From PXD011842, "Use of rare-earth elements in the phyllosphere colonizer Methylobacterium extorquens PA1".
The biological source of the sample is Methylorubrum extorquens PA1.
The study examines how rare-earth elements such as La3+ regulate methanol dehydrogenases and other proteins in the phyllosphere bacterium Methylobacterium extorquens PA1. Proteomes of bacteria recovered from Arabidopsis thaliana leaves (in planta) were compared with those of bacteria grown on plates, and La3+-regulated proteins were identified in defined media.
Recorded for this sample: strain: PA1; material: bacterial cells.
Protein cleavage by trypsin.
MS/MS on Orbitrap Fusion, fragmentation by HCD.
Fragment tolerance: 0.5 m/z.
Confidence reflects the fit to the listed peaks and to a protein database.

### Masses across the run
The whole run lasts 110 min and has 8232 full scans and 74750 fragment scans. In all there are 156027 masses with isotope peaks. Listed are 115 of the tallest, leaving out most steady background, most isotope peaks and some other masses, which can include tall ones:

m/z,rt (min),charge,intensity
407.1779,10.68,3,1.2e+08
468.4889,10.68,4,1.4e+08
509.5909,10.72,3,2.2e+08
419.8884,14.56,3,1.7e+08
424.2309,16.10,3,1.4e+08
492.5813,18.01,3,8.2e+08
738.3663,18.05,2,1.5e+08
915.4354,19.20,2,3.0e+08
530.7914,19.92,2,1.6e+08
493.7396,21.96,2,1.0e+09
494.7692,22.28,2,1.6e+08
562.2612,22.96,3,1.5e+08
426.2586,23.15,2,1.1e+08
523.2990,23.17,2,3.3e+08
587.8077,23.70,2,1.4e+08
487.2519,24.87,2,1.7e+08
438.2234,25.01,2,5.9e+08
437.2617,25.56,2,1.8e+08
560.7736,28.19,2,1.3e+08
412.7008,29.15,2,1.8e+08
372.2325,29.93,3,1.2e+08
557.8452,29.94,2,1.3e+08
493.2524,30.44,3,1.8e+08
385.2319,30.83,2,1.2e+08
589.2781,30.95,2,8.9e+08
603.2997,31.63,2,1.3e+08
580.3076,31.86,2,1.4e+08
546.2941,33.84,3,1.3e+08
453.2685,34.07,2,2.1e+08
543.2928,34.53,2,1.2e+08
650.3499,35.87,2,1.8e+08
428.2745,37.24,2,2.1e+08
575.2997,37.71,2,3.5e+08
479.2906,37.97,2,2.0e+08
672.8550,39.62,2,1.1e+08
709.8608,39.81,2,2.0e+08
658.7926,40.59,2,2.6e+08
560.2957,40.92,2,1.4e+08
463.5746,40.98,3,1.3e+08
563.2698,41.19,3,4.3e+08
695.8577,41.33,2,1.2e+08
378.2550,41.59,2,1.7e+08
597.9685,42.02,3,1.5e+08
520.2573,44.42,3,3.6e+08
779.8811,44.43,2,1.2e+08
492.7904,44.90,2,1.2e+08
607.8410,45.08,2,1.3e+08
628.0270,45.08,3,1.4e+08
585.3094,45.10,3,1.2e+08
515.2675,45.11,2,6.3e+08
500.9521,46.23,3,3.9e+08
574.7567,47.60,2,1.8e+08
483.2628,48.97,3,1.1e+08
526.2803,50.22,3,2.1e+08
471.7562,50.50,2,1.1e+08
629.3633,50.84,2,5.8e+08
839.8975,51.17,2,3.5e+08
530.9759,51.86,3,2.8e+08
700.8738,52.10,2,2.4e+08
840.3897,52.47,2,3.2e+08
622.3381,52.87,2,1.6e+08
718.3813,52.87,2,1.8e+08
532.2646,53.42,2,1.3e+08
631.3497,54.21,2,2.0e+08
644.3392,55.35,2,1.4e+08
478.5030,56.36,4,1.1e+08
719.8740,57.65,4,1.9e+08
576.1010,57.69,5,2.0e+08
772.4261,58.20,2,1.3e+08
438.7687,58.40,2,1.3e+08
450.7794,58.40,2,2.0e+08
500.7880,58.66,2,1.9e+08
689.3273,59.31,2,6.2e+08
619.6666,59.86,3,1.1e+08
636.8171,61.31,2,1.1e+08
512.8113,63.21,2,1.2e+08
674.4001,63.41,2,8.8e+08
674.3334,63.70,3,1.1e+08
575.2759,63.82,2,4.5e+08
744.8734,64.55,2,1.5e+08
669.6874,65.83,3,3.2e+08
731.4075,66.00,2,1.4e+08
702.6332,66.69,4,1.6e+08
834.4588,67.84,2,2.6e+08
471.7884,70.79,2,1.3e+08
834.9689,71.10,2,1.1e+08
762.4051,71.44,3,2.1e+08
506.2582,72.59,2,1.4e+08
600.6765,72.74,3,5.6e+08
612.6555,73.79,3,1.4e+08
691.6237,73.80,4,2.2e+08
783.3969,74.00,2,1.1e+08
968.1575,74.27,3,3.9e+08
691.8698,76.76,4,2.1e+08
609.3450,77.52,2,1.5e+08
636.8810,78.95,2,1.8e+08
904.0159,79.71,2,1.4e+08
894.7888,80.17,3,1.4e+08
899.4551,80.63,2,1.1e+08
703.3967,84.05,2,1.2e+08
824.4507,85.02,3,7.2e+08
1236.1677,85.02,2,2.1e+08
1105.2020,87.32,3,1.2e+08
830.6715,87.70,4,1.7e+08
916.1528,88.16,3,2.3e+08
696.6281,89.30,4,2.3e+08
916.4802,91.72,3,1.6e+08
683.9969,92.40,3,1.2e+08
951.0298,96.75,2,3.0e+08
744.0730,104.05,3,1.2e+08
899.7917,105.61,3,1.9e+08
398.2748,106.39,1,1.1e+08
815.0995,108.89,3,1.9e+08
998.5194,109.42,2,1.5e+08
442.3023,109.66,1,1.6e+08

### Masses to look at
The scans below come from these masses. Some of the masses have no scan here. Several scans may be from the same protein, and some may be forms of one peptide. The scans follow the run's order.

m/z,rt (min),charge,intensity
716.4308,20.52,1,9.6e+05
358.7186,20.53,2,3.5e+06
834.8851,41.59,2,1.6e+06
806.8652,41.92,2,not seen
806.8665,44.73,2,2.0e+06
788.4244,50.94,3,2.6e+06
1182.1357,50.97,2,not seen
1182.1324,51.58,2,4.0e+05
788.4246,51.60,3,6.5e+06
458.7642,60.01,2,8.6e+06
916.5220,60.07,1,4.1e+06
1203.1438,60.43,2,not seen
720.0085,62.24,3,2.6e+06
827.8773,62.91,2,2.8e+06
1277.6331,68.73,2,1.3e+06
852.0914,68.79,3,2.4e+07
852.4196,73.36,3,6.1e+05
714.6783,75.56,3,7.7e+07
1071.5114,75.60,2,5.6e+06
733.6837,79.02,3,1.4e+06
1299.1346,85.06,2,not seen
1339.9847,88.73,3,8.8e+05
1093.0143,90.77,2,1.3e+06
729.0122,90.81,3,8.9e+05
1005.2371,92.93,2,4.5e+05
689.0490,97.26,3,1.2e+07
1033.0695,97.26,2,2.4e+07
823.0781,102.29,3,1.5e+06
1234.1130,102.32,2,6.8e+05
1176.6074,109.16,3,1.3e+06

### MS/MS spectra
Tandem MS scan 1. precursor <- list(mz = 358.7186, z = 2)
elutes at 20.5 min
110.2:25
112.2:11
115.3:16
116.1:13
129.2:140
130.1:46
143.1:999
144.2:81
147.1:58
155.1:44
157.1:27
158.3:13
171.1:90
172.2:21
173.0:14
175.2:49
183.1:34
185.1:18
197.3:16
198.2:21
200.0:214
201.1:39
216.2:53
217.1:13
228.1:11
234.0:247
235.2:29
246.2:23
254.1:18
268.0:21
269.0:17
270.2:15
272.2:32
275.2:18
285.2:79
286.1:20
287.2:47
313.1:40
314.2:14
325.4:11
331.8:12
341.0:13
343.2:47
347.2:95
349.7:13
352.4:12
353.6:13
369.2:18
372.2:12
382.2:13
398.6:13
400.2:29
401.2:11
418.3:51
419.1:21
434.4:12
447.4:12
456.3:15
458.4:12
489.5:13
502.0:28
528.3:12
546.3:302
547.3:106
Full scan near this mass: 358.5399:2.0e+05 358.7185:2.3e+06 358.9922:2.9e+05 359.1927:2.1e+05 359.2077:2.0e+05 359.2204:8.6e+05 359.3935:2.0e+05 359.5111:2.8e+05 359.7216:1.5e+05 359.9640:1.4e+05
Best hit: GIGAAISK
P(correct): 90%
From: Acetoacetyl-CoA reductase (phbB, A0A1S1P0X8, Methylorubrum extorquens)
Peak assignments: 129.2 is y1-H2O, 143.1 is a2, 147.1 is y1, 171.1 is b2, 200.0 is a3, 216.2 is y2-H2O, 234.0 is y2, 347.2 is y3, 400.2 is y4-H2O, 418.3 is y4, 546.3 is y6, 547.3 is y6+i

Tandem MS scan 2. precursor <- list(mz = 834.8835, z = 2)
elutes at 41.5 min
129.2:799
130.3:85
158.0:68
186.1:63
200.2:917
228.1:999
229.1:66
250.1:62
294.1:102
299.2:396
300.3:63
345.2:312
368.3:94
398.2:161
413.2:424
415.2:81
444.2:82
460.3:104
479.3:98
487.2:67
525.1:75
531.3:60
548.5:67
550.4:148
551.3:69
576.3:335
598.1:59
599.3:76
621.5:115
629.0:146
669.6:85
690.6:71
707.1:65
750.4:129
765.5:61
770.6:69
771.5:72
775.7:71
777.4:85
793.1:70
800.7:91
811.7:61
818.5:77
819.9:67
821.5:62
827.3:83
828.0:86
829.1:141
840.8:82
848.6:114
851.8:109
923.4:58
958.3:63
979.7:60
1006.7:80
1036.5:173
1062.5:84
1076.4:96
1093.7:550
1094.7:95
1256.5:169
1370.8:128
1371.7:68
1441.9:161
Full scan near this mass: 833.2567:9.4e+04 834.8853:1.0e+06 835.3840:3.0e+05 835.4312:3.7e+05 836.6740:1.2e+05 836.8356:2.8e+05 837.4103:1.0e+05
Best hit: (cam)-VAANYGGNDEAANAFK
P(correct): 70%
From: Acetoacetyl-CoA reductase (phbB, A0A1S1P0X8, Methylorubrum extorquens), if the peptide is right
Peak assignments: 129.2 is a1, 200.2 is a2, 228.1 is b2, 294.1 is y2, 299.2 is b3, 413.2 is b4, 479.3 is y4, 550.4 is y5, 551.3 is y5+i, 576.3 is b5, 621.5 is y6, 629.0 is y12²⁺, 750.4 is y7, 1036.5 is y10, 1076.4 is y11-NH3, 1093.7 is y11, 1094.7 is y11+i, 1256.5 is y12, 1370.8 is y13, 1371.7 is y13+i, 1441.9 is y14

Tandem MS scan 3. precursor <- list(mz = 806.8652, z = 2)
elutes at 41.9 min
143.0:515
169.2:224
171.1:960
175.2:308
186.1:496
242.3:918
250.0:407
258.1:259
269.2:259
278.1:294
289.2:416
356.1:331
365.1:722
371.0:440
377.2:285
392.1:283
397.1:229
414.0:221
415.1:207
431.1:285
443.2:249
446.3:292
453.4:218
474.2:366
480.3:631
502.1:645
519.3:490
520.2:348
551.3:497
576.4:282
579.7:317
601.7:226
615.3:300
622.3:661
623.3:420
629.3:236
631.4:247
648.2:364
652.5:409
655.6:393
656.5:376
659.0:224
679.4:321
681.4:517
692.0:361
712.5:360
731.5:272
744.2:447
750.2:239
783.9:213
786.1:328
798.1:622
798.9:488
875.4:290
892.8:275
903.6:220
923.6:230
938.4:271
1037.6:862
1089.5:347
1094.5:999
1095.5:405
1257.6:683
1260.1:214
Best hit: VAANYGGNDEAAN(deam)AFK
P(correct): 98%
From: Acetoacetyl-CoA reductase (phbB, A0A1S1P0X8, Methylorubrum extorquens)
Peak assignments: 143.0 is a2, 171.1 is b2, 242.3 is b3, 356.1 is b4, 480.3 is y4, 519.3 is b5, 551.3 is y5, 576.4 is b6, 615.3 is b7-H2O, 622.3 is y6, 629.3 is y12²⁺, 798.1 is parent-H2O²⁺, 1037.6 is y10, 1094.5 is y11, 1095.5 is y11+i, 1257.6 is y12

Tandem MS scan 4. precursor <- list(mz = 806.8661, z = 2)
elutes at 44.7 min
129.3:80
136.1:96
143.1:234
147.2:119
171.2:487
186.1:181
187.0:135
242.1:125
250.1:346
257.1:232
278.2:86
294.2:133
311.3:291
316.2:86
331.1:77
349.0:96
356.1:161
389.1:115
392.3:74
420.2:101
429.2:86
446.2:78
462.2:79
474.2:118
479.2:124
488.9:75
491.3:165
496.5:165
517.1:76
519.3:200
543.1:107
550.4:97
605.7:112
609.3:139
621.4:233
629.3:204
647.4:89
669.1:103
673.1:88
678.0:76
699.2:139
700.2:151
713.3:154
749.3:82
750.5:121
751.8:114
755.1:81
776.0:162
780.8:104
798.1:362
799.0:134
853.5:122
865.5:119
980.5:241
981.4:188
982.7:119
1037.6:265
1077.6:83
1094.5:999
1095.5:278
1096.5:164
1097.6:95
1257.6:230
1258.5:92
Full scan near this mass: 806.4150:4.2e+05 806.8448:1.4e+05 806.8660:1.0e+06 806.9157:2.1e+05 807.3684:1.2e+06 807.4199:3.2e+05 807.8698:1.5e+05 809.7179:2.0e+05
Same precursor as scan 3, but 3 min later. A modification may sit on another residue here, which would move the fragments between the two sites. Recurring here: scan 3's b2, b5, y10, y11, y12 and y12²⁺.
Best hit: VAANYGGN(deam)DEAANAFK
P(correct): 98%
From: Acetoacetyl-CoA reductase (phbB, A0A1S1P0X8, Methylorubrum extorquens)
Peak assignments: 136.1 is immonium Y, 147.2 is y1, 171.2 is b2, 294.2 is y2, 462.2 is y4-NH3, 479.2 is y4, 519.3 is b5, 550.4 is y5, 621.4 is y6, 629.3 is y12²⁺, 750.5 is y7, 798.1 is parent-H2O²⁺, 865.5 is y8, 980.5 is y9, 981.4 is y9+i, 1037.6 is y10, 1094.5 is y11, 1095.5 is y11+i, 1257.6 is y12, 1258.5 is y12+i

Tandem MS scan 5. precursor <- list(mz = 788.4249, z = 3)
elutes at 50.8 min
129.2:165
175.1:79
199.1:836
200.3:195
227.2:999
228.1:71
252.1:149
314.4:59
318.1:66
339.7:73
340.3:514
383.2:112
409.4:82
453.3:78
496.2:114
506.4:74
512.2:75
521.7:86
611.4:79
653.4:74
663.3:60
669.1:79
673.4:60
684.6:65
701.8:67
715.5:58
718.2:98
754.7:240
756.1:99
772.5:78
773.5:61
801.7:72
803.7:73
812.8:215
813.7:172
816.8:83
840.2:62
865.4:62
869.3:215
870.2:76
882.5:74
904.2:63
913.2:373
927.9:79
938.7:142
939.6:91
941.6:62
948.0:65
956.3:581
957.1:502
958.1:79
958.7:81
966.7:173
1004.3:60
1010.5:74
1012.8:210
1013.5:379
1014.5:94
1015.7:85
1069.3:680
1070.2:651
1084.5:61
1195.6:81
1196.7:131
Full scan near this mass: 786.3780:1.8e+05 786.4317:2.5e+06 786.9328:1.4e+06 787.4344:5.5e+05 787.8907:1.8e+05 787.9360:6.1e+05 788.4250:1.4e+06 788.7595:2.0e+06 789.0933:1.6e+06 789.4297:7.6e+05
Best hit: IIIISSIN(deam)GQKGQAGQTNYSAAK
P(correct): 75%
Runners-up: IIIISSINGQKGQ(deam)AGQTNYSAAK - 15%
Too few site-determining ions to place the modification firmly.
From: Acetoacetyl-CoA reductase (phbB, A0A1S1P0X8, Methylorubrum extorquens)
Peak assignments (top candidate): 129.2 is y1-H2O, 199.1 is a2, 227.2 is b2, 340.3 is b3, 453.3 is b4, 754.7 is y15²⁺ or y7, 812.8 is y16²⁺, 865.4 is y8-NH3, 869.3 is y17²⁺, 882.5 is y8, 913.2 is b18²⁺, 956.3 is y19²⁺, 1010.5 is y10, 1012.8 is y20²⁺, 1069.3 is y21²⁺, 1195.6 is y12

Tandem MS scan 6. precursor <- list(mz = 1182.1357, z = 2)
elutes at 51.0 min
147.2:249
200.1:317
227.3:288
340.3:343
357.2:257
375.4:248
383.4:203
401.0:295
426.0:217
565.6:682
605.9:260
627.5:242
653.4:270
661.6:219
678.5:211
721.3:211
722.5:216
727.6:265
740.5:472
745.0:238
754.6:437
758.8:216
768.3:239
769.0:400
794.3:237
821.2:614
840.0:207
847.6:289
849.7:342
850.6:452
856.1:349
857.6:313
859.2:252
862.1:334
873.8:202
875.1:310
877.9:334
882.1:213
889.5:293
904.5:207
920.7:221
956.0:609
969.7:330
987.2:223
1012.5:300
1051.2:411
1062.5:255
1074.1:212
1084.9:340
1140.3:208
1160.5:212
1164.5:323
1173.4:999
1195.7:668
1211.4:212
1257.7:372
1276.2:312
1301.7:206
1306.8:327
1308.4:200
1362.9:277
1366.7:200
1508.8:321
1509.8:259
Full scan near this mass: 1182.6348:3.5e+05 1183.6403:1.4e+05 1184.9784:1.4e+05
Best hit: IIIISSIN(deam)GQKGQAGQTNYSAAK
P(correct): 85%
Runners-up: IIIISSINGQ(deam)KGQAGQTNYSAAK - 10%
Too few site-determining ions to place the modification firmly.
From: Acetoacetyl-CoA reductase (phbB, A0A1S1P0X8, Methylorubrum extorquens)
Peak assignments (top candidate): 147.2 is y1, 200.1 is y2-H2O, 227.3 is b2, 340.3 is b3, 627.5 is b6, 653.4 is y6, 722.5 is b7-H2O, 740.5 is b7, 856.1 is b17²⁺, 956.0 is y19²⁺, 1012.5 is y20²⁺, 1173.4 is parent-H2O²⁺, 1195.7 is y12, 1508.8 is y15, 1509.8 is y15+i

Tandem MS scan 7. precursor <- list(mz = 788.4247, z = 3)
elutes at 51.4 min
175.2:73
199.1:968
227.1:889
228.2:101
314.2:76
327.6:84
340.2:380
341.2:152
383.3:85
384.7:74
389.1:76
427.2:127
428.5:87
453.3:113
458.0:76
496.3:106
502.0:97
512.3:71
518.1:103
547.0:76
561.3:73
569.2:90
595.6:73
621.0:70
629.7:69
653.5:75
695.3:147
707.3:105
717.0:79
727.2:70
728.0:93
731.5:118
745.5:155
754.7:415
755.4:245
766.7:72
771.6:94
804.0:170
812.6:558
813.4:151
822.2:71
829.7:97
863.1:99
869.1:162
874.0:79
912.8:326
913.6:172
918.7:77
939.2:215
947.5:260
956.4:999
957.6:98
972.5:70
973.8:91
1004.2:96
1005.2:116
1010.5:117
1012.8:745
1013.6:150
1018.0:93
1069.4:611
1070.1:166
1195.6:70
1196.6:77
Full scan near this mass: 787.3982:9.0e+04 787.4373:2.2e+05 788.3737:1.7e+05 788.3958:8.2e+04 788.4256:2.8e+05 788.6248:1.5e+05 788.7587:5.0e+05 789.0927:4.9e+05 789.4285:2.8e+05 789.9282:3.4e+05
Best hit: IIIISSINGQKGQ(deam)AGQTNYSAAK
P(correct): 45%
Runners-up: IIIISSINGQ(deam)KGQAGQTNYSAAK - 35%; IIIISSIN(deam)GQKGQAGQTNYSAAK - 20%
Too few site-determining ions to place the modification firmly.
From: Acetoacetyl-CoA reductase (phbB, A0A1S1P0X8, Methylorubrum extorquens)
Peak assignments (top candidate): 199.1 is a2, 227.1 is b2, 340.2 is b3, 453.3 is b4, 512.3 is a5, 561.3 is y11-H2O²⁺, 755.4 is y15²⁺, 812.6 is y16²⁺, 869.1 is y17²⁺, 912.8 is y18²⁺ or b18²⁺, 939.2 is y9, 956.4 is y19²⁺, 1010.5 is y10, 1012.8 is y20²⁺, 1069.4 is y21²⁺, 1196.6 is y12

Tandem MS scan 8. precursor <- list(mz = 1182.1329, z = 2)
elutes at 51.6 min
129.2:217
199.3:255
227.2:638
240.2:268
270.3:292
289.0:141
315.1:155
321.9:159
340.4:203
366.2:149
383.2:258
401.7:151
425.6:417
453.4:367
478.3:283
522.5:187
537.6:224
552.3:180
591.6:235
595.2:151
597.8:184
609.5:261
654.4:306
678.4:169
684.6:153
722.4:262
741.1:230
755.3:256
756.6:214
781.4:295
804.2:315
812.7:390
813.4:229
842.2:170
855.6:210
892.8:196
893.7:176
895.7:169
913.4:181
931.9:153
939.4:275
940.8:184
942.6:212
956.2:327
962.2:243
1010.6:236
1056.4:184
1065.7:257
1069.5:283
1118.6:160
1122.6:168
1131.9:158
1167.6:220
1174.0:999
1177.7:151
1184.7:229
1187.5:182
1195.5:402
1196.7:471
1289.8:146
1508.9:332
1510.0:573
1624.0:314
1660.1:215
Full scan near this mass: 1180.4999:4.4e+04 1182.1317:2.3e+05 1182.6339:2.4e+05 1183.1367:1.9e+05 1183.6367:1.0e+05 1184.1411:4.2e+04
Same precursor as scan 6. Recurring here: that scan's b2, b3, y12, y15 and y19²⁺.
Best hit: IIIISSIN(deam)GQKGQAGQTNYSAAK
P(correct): 80%
Runners-up: IIIISSINGQKGQAGQTN(deam)YSAAK - 15%
Too few site-determining ions to place the modification firmly.
From: Acetoacetyl-CoA reductase (phbB, A0A1S1P0X8, Methylorubrum extorquens)
Peak assignments (top candidate): 129.2 is y1-H2O, 199.3 is a2, 227.2 is b2, 289.0 is y3, 340.4 is b3, 453.4 is b4, 522.5 is b5-H2O, 609.5 is b6-H2O, 722.4 is b7-H2O, 812.7 is y16²⁺, 855.6 is b8, 895.7 is b9-NH3, 939.4 is y9, 956.2 is y19²⁺, 1010.6 is y10, 1174.0 is parent-NH3²⁺, 1195.5 is y12, 1508.9 is y15, 1624.0 is y16

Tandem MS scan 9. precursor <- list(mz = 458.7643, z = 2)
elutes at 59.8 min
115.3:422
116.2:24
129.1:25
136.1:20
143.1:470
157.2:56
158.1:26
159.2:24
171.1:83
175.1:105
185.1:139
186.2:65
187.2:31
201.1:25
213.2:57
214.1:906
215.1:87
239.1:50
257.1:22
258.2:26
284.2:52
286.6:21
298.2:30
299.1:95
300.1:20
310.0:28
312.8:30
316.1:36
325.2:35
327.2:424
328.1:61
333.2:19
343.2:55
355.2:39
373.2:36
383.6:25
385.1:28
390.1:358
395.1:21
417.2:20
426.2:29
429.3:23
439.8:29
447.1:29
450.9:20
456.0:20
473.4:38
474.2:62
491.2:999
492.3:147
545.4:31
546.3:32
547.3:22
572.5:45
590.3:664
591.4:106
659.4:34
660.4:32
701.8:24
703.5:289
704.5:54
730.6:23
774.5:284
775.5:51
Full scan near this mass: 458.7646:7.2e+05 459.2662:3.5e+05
Best hit: (carb)-VALVTGGTR
P(correct): 90%
From: Acetoacetyl-CoA reductase (phbB, A0A1S1P0X8, Methylorubrum extorquens)
Peak assignments: 115.3 is a1, 143.1 is b1, 157.2 is y1-H2O, 175.1 is y1, 214.1 is b2, 258.2 is y2-H2O, 299.1 is a3, 327.2 is b3, 333.2 is y3, 373.2 is y4-NH3, 390.1 is y4, 426.2 is b4, 474.2 is y5-NH3, 491.2 is y5, 492.3 is y5+i, 590.3 is y6, 591.4 is y6+i, 703.5 is y7, 704.5 is y7+i, 774.5 is y8, 775.5 is y8+i

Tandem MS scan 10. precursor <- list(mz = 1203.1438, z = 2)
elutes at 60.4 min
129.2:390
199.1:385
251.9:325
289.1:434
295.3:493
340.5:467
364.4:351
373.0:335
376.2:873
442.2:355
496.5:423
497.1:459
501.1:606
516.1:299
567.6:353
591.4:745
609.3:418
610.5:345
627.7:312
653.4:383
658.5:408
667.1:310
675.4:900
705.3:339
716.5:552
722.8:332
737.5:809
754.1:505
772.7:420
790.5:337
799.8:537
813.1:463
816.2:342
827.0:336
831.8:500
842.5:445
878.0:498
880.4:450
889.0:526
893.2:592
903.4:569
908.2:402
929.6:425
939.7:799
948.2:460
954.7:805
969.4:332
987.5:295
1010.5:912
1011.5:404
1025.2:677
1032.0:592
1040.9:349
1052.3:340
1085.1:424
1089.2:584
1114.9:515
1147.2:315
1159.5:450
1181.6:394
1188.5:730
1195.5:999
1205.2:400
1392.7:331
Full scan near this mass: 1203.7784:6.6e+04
Best hit: IIIISSINGQK(carb)GQAGQTNYSAAK
P(correct): 40%
From: Acetoacetyl-CoA reductase (phbB, A0A1S1P0X8, Methylorubrum extorquens), if the peptide is right
Peak assignments: 199.1 is a2, 289.1 is y3, 340.5 is b3, 376.2 is y4, 653.4 is y6, 939.7 is y9, 1010.5 is y10, 1011.5 is y10+i, 1195.5 is y12

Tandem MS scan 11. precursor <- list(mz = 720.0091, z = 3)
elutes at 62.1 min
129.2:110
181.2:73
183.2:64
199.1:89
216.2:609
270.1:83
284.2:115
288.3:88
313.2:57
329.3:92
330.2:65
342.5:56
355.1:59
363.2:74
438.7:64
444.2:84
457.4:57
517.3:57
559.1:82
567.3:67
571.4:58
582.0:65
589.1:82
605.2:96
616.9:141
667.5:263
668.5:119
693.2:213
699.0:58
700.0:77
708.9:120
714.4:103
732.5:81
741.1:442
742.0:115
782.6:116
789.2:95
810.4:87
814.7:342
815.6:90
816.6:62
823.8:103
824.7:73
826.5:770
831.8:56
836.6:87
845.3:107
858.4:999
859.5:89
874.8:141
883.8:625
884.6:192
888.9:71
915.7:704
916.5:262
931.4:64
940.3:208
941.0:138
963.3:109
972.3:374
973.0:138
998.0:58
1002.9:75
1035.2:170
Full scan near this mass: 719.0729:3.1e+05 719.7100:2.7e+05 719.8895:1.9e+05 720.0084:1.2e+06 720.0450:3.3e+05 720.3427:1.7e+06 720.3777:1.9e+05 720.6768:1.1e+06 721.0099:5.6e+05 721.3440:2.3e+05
Best hit: TNLDSM(ox)FTC(cam)TRPLIEGMR
P(correct): 99%
From: Acetoacetyl-CoA reductase (phbB, A0A1S1P0X8, Methylorubrum extorquens)
Peak assignments: 199.1 is b2-NH3, 216.2 is b2, 329.3 is b3, 363.2 is y3, 444.2 is b4, 605.2 is y5, 616.9 is y10²⁺, 667.5 is y11²⁺, 741.1 is y12²⁺, 814.7 is y13²⁺, 915.7 is y15²⁺, 972.3 is y16²⁺

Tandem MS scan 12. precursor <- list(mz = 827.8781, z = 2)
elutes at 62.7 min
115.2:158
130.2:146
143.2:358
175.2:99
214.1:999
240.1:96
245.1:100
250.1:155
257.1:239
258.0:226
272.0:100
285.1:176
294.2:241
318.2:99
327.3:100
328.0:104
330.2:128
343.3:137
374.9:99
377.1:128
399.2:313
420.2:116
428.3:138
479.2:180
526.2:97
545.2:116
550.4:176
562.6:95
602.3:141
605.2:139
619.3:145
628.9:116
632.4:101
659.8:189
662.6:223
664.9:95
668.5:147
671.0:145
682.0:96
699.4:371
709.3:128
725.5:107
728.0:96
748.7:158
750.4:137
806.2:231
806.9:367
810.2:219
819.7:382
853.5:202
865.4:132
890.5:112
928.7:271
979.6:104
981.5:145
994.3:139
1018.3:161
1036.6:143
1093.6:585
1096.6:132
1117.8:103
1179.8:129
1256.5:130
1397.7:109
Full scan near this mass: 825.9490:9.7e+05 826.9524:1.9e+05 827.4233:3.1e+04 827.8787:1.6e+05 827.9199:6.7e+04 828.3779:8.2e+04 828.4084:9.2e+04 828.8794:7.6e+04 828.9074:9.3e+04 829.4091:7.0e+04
Relative to scan 4, the neutral mass is about 42.02 Da heavier. Recurring here: scan 4's y2, y4, y5, y7, y8 and y12²⁺.
Best hit: (carb)-VAANYGGNDEAANAFK
P(correct): 85%
From: Acetoacetyl-CoA reductase (phbB, A0A1S1P0X8, Methylorubrum extorquens)
Peak assignments: 115.2 is a1, 143.2 is b1, 214.1 is b2, 257.1 is a3, 285.1 is b3, 294.2 is y2, 399.2 is b4, 479.2 is y4, 545.2 is b5-NH3, 550.4 is y5, 602.3 is b6-NH3, 619.3 is b6, 628.9 is y12²⁺, 750.4 is y7, 865.4 is y8, 979.6 is y9, 1036.6 is y10, 1093.6 is y11, 1256.5 is y12

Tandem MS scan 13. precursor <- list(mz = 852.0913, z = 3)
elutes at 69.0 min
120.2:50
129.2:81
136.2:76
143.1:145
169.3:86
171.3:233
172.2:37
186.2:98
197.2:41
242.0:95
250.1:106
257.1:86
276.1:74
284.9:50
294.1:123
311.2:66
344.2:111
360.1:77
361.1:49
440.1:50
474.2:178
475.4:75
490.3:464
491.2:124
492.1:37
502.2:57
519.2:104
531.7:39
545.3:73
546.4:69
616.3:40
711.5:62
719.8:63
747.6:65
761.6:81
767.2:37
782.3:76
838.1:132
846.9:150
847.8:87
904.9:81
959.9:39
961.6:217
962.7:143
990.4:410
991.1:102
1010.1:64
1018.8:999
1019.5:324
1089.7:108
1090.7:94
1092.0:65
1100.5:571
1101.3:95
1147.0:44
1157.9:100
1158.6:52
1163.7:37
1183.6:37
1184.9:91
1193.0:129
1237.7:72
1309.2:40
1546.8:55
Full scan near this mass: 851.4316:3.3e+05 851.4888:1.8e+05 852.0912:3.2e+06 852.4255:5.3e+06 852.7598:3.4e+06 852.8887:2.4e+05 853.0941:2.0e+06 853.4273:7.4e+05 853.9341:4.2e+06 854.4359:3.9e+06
Relative to scan 4, this peptide measures about 941.53 Da heavier. Recurring here: that scan's b2, b5 and y2. Shifted by that mass, divided by the ion's charge: scan 4's y12²⁺ to 1100.5 (y21²⁺ here).
Best hit: VAANYGGNDEAANAFKAETGIPVFK
P(correct): 99%
From: Acetoacetyl-CoA reductase (phbB, A0A1S1P0X8, Methylorubrum extorquens)
Peak assignments: 120.2 is immonium F, 129.2 is y1-H2O, 136.2 is immonium Y, 143.1 is a2, 171.3 is b2, 197.2 is y3²⁺, 242.0 is b3, 276.1 is y2-H2O, 294.1 is y2, 490.3 is y4, 491.2 is y4+i, 502.2 is b5-NH3, 519.2 is b5, 545.3 is y10²⁺, 616.3 is b7-NH3, 711.5 is y13²⁺, 761.6 is y7, 782.3 is y15²⁺, 838.1 is y16-H2O²⁺, 846.9 is y16²⁺, 904.9 is y17²⁺, 961.6 is y9 or y18²⁺, 990.4 is y19²⁺, 1018.8 is y20²⁺, 1089.7 is y10, 1090.7 is y10+i, 1100.5 is y21²⁺, 1183.6 is y23-H2O²⁺, 1193.0 is y23²⁺, 1546.8 is y15-NH3

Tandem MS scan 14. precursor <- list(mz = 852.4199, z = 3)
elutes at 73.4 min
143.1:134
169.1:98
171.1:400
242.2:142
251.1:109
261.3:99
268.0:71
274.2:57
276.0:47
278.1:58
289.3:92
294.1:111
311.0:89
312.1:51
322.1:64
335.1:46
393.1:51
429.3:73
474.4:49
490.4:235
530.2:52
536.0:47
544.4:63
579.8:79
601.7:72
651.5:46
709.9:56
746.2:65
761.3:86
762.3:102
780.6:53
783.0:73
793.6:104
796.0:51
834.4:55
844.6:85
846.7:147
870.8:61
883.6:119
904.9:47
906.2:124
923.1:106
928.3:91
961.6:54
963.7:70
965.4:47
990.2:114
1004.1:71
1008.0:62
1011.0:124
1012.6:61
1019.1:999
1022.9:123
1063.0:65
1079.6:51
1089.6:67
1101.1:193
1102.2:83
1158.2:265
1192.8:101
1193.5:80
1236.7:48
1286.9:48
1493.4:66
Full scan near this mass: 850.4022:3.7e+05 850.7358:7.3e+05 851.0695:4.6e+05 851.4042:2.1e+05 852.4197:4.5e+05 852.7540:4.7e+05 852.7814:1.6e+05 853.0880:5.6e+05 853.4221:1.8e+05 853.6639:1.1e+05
Against scan 13, the neutral mass is about 0.99 Da heavier. The peaks in common include scan 13's b2, b3, y2, y4, y7, y10, y17²⁺ and y20²⁺.
Best hit: VAANYGGNDEAAN(deam)AFKAETGIPVFK
P(correct): 60%
Runners-up: VAANYGGN(deam)DEAANAFKAETGIPVFK - 25%
Too few site-determining ions to place the modification firmly.
From: Acetoacetyl-CoA reductase (phbB, A0A1S1P0X8, Methylorubrum extorquens)
Peak assignments (top candidate): 143.1 is a2, 171.1 is b2, 242.2 is b3, 294.1 is y2, 393.1 is y3, 490.4 is y4, 651.5 is b14-H2O²⁺, 761.3 is y7, 783.0 is y15²⁺, 796.0 is y23³⁺, 834.4 is a9, 846.7 is parent-H2O³⁺, 904.9 is y17²⁺, 961.6 is y9, 1019.1 is y20²⁺, 1089.6 is y10, 1236.7 is y11

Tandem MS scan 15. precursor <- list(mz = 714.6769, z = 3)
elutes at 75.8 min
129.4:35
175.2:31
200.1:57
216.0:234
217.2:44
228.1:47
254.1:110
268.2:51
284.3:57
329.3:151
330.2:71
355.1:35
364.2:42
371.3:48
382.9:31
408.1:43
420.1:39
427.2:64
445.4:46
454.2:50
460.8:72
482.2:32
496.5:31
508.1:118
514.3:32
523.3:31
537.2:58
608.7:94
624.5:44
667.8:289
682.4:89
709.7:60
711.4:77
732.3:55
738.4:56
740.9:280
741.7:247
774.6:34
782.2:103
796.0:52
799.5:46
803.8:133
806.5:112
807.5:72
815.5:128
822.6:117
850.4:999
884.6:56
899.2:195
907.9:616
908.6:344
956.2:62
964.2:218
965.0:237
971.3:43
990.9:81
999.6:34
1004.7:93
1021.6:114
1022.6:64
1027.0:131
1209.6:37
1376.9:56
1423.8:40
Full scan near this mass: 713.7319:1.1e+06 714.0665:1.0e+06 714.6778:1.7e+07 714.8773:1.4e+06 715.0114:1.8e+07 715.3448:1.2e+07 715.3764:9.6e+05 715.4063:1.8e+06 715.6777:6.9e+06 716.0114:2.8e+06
Compared with scan 11, this peptide measures about 16.00 Da lighter. The peaks in common include that scan's b2, b3, y11²⁺ and y12²⁺. Moved by the same mass, divided by the ion's charge: scan 11's y13²⁺ to 806.5, y15²⁺ to 907.9, y16²⁺ to 964.2.
Best hit: TNLDSMFTC(cam)TRPLIEGMR
P(correct): 99%
From: Acetoacetyl-CoA reductase (phbB, A0A1S1P0X8, Methylorubrum extorquens)
Peak assignments: 175.2 is y1, 216.0 is b2, 329.3 is b3, 427.2 is b4-NH3, 445.4 is y11³⁺, 514.3 is b5-NH3, 667.8 is y11²⁺, 740.9 is y12²⁺, 806.5 is y13²⁺, 815.5 is y7, 907.9 is y15²⁺, 964.2 is y16²⁺

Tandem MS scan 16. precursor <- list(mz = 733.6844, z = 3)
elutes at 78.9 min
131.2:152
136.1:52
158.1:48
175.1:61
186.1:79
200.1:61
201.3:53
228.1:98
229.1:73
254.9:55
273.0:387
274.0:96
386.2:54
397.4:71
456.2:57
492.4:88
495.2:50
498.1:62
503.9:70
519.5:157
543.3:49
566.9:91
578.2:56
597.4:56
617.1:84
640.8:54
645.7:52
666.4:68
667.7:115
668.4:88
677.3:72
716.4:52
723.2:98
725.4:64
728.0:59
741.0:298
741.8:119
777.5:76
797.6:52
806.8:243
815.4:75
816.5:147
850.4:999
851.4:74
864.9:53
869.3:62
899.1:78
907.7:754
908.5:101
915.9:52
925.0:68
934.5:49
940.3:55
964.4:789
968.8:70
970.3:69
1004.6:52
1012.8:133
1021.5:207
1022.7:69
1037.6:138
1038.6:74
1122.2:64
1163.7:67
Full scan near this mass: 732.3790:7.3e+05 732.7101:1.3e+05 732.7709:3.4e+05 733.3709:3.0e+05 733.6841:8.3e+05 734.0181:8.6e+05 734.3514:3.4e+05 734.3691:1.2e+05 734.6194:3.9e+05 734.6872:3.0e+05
Compared with scan 15, this peptide measures about 57.02 Da heavier. Recurring here: scan 15's y1, y7, y11²⁺, y12²⁺, y13²⁺, y15²⁺ and y16²⁺. Shifted by that mass: that scan's b2 to 273.0, b3 to 386.2.
Best hit: (cam)-TNLDSMFTC(cam)TRPLIEGMR
P(correct): 85%
From: Acetoacetyl-CoA reductase (phbB, A0A1S1P0X8, Methylorubrum extorquens)
Peak assignments: 131.2 is a1, 158.1 is y1-NH3, 175.1 is y1, 273.0 is b2, 386.2 is b3, 492.4 is y4, 566.9 is y14³⁺, 617.1 is y10²⁺, 667.7 is y11²⁺, 741.0 is y12²⁺, 806.8 is y13²⁺, 815.4 is y7, 907.7 is y15²⁺, 964.4 is y16²⁺, 1012.8 is b17²⁺ or y17-NH3²⁺, 1021.5 is y17²⁺

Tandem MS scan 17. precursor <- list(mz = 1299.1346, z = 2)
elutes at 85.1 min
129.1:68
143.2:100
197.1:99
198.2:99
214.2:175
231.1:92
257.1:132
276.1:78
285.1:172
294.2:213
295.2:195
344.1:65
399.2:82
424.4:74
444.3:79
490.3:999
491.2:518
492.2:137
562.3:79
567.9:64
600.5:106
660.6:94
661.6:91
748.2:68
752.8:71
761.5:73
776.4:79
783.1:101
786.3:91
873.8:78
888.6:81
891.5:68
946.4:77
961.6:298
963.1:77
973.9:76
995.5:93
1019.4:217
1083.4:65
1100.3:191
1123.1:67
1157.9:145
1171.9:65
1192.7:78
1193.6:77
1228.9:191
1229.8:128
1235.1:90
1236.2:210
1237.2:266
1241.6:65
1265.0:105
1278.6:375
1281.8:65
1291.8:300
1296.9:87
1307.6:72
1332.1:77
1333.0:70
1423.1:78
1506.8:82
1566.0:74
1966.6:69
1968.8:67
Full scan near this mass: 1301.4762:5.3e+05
Best hit: (carb)-VAANYGGNDEAANAFKAETGIPVFK
P(correct): 40%
From: Acetoacetyl-CoA reductase (phbB, A0A1S1P0X8, Methylorubrum extorquens), if the peptide is right
Peak assignments: 129.1 is y1-H2O, 143.2 is b1, 197.1 is b2-NH3, 214.2 is b2, 257.1 is a3, 276.1 is y2-H2O, 285.1 is b3, 294.2 is y2, 399.2 is b4, 490.3 is y4, 562.3 is b5, 660.6 is y6, 761.5 is y7, 961.6 is y9, 1100.3 is y21²⁺, 1192.7 is y23²⁺, 1307.6 is y12

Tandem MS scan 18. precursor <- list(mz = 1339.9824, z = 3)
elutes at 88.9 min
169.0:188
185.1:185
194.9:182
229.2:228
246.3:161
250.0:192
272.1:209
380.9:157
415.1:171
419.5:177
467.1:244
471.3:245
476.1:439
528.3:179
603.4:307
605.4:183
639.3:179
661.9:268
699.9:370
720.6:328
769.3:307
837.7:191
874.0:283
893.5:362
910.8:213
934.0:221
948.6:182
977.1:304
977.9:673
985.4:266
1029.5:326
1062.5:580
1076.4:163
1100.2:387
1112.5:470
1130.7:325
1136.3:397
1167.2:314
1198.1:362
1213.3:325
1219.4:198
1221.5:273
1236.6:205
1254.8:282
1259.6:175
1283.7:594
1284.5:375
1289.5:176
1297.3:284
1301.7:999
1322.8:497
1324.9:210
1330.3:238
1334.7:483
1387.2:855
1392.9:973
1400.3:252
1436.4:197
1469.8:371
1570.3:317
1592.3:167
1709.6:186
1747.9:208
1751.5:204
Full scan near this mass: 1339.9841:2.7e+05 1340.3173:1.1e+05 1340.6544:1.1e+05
Best hit: no peptide assigned

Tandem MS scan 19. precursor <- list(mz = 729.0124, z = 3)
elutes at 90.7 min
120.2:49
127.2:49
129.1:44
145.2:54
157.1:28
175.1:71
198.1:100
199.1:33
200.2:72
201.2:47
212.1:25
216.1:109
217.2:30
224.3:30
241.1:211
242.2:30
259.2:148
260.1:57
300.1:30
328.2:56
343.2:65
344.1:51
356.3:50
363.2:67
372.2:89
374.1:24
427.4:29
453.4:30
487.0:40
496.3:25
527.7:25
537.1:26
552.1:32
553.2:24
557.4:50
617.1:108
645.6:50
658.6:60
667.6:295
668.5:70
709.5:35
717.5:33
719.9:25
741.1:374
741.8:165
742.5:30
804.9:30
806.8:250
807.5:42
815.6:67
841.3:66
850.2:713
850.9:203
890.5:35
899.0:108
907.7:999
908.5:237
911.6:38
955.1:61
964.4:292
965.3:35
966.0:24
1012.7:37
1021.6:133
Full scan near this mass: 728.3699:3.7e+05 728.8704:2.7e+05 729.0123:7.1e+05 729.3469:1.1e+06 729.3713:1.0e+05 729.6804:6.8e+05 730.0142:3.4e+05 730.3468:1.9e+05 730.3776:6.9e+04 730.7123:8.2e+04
Compared with scan 16, the neutral mass is about 14.02 Da lighter. Recurring here: that scan's y1, y10²⁺, y11²⁺, y12²⁺, y13²⁺, y15²⁺ and y16²⁺. Shifted by that mass: that scan's b2 to 259.2, b3 to 372.2.
Best hit: (carb)-TNLDSMFTC(cam)TRPLIEGMR
P(correct): 90%
From: Acetoacetyl-CoA reductase (phbB, A0A1S1P0X8, Methylorubrum extorquens)
Peak assignments: 120.2 is immonium F, 145.2 is b1, 175.1 is y1, 241.1 is b2-H2O, 259.2 is b2, 363.2 is y3, 372.2 is b3, 617.1 is y10²⁺, 667.6 is y11²⁺, 741.1 is y12²⁺, 806.8 is y13²⁺, 850.2 is y14²⁺, 907.7 is y15²⁺, 964.4 is y16²⁺

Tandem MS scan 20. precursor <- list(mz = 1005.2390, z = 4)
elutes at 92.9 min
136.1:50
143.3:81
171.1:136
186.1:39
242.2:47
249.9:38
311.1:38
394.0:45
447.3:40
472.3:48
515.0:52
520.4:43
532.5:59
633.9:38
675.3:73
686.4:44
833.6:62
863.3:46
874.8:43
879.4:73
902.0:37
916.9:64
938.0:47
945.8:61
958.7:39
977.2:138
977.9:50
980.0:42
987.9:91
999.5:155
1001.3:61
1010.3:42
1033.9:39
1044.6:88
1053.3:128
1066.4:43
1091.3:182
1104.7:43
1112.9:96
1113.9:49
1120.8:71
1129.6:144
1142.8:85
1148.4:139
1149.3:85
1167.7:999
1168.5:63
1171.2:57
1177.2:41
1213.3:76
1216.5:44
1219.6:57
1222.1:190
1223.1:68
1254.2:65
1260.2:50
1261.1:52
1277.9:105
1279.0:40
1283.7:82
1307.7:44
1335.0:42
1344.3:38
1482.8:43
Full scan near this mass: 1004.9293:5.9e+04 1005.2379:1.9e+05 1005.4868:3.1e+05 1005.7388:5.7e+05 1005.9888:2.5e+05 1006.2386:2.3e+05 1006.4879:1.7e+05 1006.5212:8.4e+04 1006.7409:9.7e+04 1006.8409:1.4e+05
Best hit: VAAN(deam)YGGNDEAANAFKAETGIPVFKFDVGDLASC(cam)EAGIK
P(correct): 35%
Runners-up: VAANYGGNDEAANAFKAETGIPVFKFDVGDLASC(cam)EAGIK as its M+1 isotope - 35%; VAANYGGN(deam)DEAANAFKAETGIPVFKFDVGDLASC(cam)EAGIK - 10%
From: Acetoacetyl-CoA reductase (phbB, A0A1S1P0X8, Methylorubrum extorquens), if the peptide is right
Peak assignments (top candidate): 136.1 is immonium Y, 143.3 is a2, 171.1 is b2, 520.4 is b5, 833.6 is b17²⁺, 863.3 is b9, 977.2 is b20²⁺ or y18²⁺, 1053.3 is y20-H2O²⁺, 1091.3 is y31³⁺, 1112.9 is y21²⁺, 1177.2 is y22²⁺, 1219.6 is y12, 1283.7 is y37³⁺

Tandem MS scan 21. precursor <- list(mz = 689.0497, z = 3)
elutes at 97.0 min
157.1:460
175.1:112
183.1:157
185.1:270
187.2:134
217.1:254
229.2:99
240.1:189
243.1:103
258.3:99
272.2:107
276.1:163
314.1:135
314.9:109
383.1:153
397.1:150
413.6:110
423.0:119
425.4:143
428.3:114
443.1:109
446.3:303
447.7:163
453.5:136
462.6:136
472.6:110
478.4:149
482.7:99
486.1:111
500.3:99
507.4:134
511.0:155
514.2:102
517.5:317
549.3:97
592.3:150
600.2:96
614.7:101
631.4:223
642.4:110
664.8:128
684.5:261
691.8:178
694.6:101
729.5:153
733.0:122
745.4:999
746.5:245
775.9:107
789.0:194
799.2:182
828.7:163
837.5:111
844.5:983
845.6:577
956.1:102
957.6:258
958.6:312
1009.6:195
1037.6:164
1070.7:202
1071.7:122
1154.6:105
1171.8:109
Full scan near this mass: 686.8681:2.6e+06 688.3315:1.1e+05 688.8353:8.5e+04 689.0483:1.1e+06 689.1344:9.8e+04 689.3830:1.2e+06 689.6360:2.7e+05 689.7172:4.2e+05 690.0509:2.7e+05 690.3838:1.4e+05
Best hit: AIEAELGPIDVLVNNAGITR
P(correct): 98%
From: Acetoacetyl-CoA reductase (phbB, A0A1S1P0X8, Methylorubrum extorquens)
Peak assignments: 157.1 is a2 or y1-H2O, 175.1 is y1, 185.1 is b2, 276.1 is y2, 314.1 is b3, 423.0 is y8²⁺, 428.3 is y4-H2O, 446.3 is y4, 514.2 is b5, 517.5 is y5, 631.4 is y6, 684.5 is b7, 691.8 is y13²⁺, 745.4 is y7, 746.5 is y7+i, 844.5 is y8, 845.6 is y8+i, 957.6 is y9, 1009.6 is b10, 1171.8 is y11

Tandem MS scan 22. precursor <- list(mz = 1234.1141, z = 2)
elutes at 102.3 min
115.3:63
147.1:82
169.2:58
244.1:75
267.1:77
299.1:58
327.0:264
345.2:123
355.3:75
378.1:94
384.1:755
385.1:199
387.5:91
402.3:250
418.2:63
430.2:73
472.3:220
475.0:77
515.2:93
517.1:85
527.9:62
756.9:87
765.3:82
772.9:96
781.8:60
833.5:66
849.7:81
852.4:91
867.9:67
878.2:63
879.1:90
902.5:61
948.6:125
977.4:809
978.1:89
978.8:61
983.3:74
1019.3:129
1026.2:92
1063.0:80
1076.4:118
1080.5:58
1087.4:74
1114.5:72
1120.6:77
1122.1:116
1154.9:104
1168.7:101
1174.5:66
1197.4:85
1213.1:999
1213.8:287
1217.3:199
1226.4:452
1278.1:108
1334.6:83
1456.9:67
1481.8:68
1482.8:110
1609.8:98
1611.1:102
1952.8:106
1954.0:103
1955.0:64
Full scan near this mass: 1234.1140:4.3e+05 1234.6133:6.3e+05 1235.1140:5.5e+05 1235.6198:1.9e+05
Best hit: (carb)-AETGIPVFKFDVGDLASC(cam)EAGIK
P(correct): 90%
From: Acetoacetyl-CoA reductase (phbB, A0A1S1P0X8, Methylorubrum extorquens)
Peak assignments: 115.3 is b1, 147.1 is y1, 244.1 is b2, 299.1 is y3-H2O, 327.0 is b3-H2O, 345.2 is b3, 384.1 is b4-H2O, 385.1 is b4-H2O+i, 402.3 is b4, 515.2 is b5, 517.1 is y5, 852.4 is b16²⁺, 879.1 is y16²⁺, 948.6 is y9, 977.4 is y18²⁺, 1120.6 is y11, 1334.6 is y13, 1481.8 is y14, 1609.8 is y15, 1952.8 is y18, 1954.0 is y18+i

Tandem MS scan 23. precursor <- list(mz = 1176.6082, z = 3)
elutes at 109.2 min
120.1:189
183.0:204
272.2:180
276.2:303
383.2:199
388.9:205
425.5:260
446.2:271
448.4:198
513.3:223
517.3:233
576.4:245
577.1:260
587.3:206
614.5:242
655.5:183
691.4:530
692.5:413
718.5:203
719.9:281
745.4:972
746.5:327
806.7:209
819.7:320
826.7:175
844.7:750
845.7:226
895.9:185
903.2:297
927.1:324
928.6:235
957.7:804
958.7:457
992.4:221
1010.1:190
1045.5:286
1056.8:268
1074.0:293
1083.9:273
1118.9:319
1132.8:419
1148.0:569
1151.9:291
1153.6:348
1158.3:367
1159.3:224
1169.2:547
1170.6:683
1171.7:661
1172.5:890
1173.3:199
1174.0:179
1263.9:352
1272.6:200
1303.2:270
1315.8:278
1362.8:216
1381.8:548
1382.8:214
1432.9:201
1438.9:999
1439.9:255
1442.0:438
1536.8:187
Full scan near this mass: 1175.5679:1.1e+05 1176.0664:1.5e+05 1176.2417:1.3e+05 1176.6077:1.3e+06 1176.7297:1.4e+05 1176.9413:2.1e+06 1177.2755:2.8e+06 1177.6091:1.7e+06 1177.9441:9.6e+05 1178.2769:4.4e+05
Against scan 21, the neutral mass is about 1462.68 Da heavier. The peaks in common include that scan's y2, y5, y7, y8, y9, y11 and y13²⁺.
Best hit: FDVGDLASC(cam)EAGIKAIEAELGPIDVLVNNAGITR
P(correct): 90%
From: Acetoacetyl-CoA reductase (phbB, A0A1S1P0X8, Methylorubrum extorquens)
Peak assignments: 120.1 is immonium F, 276.2 is y2, 517.3 is y5, 614.5 is y6-NH3, 691.4 is y13²⁺, 718.5 is b7, 719.9 is y14²⁺, 745.4 is y7, 746.5 is y7+i, 844.7 is y8, 845.7 is y8+i, 957.7 is y9, 958.7 is y9+i, 1045.5 is b20²⁺, 1056.8 is y10, 1074.0 is b21²⁺, 1153.6 is y22²⁺, 1171.7 is y11, 1381.8 is y13, 1382.8 is y13+i, 1438.9 is y14, 1439.9 is y14+i

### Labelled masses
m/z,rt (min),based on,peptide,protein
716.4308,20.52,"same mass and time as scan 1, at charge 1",GIGAAISK,phbB
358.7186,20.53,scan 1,GIGAAISK,phbB
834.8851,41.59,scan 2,(cam)-VAANYGGNDEAANAFK (uncertain),"phbB, if the peptide is right"
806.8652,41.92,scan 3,VAANYGGNDEAAN(deam)AFK,phbB
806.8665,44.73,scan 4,VAANYGGN(deam)DEAANAFK,phbB
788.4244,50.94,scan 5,IIIISSIN(deam)GQKGQAGQTNYSAAK (site uncertain),phbB
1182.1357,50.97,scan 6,IIIISSIN(deam)GQKGQAGQTNYSAAK (site uncertain),phbB
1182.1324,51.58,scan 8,IIIISSIN(deam)GQKGQAGQTNYSAAK (site uncertain),phbB
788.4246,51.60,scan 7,IIIISSINGQKGQ(deam)AGQTNYSAAK (site uncertain),phbB
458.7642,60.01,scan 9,(carb)-VALVTGGTR,phbB
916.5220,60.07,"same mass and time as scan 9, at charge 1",(carb)-VALVTGGTR,phbB
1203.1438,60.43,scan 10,IIIISSINGQK(carb)GQAGQTNYSAAK (only a guess),"phbB, if the peptide is right"
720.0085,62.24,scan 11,TNLDSM(ox)FTC(cam)TRPLIEGMR,phbB
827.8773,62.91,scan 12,(carb)-VAANYGGNDEAANAFK,phbB
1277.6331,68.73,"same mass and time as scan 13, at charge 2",VAANYGGNDEAANAFKAETGIPVFK,phbB
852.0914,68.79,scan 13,VAANYGGNDEAANAFKAETGIPVFK,phbB
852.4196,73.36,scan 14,VAANYGGNDEAAN(deam)AFKAETGIPVFK (site uncertain),phbB
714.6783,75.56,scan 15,TNLDSMFTC(cam)TRPLIEGMR,phbB
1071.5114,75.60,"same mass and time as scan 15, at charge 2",TNLDSMFTC(cam)TRPLIEGMR,phbB
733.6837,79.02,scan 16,(cam)-TNLDSMFTC(cam)TRPLIEGMR,phbB
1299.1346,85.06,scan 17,(carb)-VAANYGGNDEAANAFKAETGIPVFK (only a guess),"phbB, if the peptide is right"
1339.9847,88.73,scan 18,unknown,-
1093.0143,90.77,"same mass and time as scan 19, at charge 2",(carb)-TNLDSMFTC(cam)TRPLIEGMR,phbB
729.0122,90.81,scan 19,(carb)-TNLDSMFTC(cam)TRPLIEGMR,phbB
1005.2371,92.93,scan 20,VAAN(deam)YGGNDEAANAFKAETGIPVFKFDVGDLASC(cam)EAGIK (only a guess),"phbB, if the peptide is right"
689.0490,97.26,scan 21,AIEAELGPIDVLVNNAGITR,phbB
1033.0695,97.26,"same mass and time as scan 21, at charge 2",AIEAELGPIDVLVNNAGITR,phbB
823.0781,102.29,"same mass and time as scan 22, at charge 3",(carb)-AETGIPVFKFDVGDLASC(cam)EAGIK,phbB
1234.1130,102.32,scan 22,(carb)-AETGIPVFKFDVGDLASC(cam)EAGIK,phbB
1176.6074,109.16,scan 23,FDVGDLASC(cam)EAGIKAIEAELGPIDVLVNNAGITR,phbB

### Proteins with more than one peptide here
- Scans 1, 3, 4, 5, 6, 7, 8, 9, 11, 12, 13, 14, 15, 16, 19, 21, 22 and 23: 9 peptides of Acetoacetyl-CoA reductase (phbB, A0A1S1P0X8, Methylorubrum extorquens). These scans cover residues 6-22, 31-89, 107-124 and 131-153 of its 242 residues. Scans 2, 10, 17 and 20 may belong here too.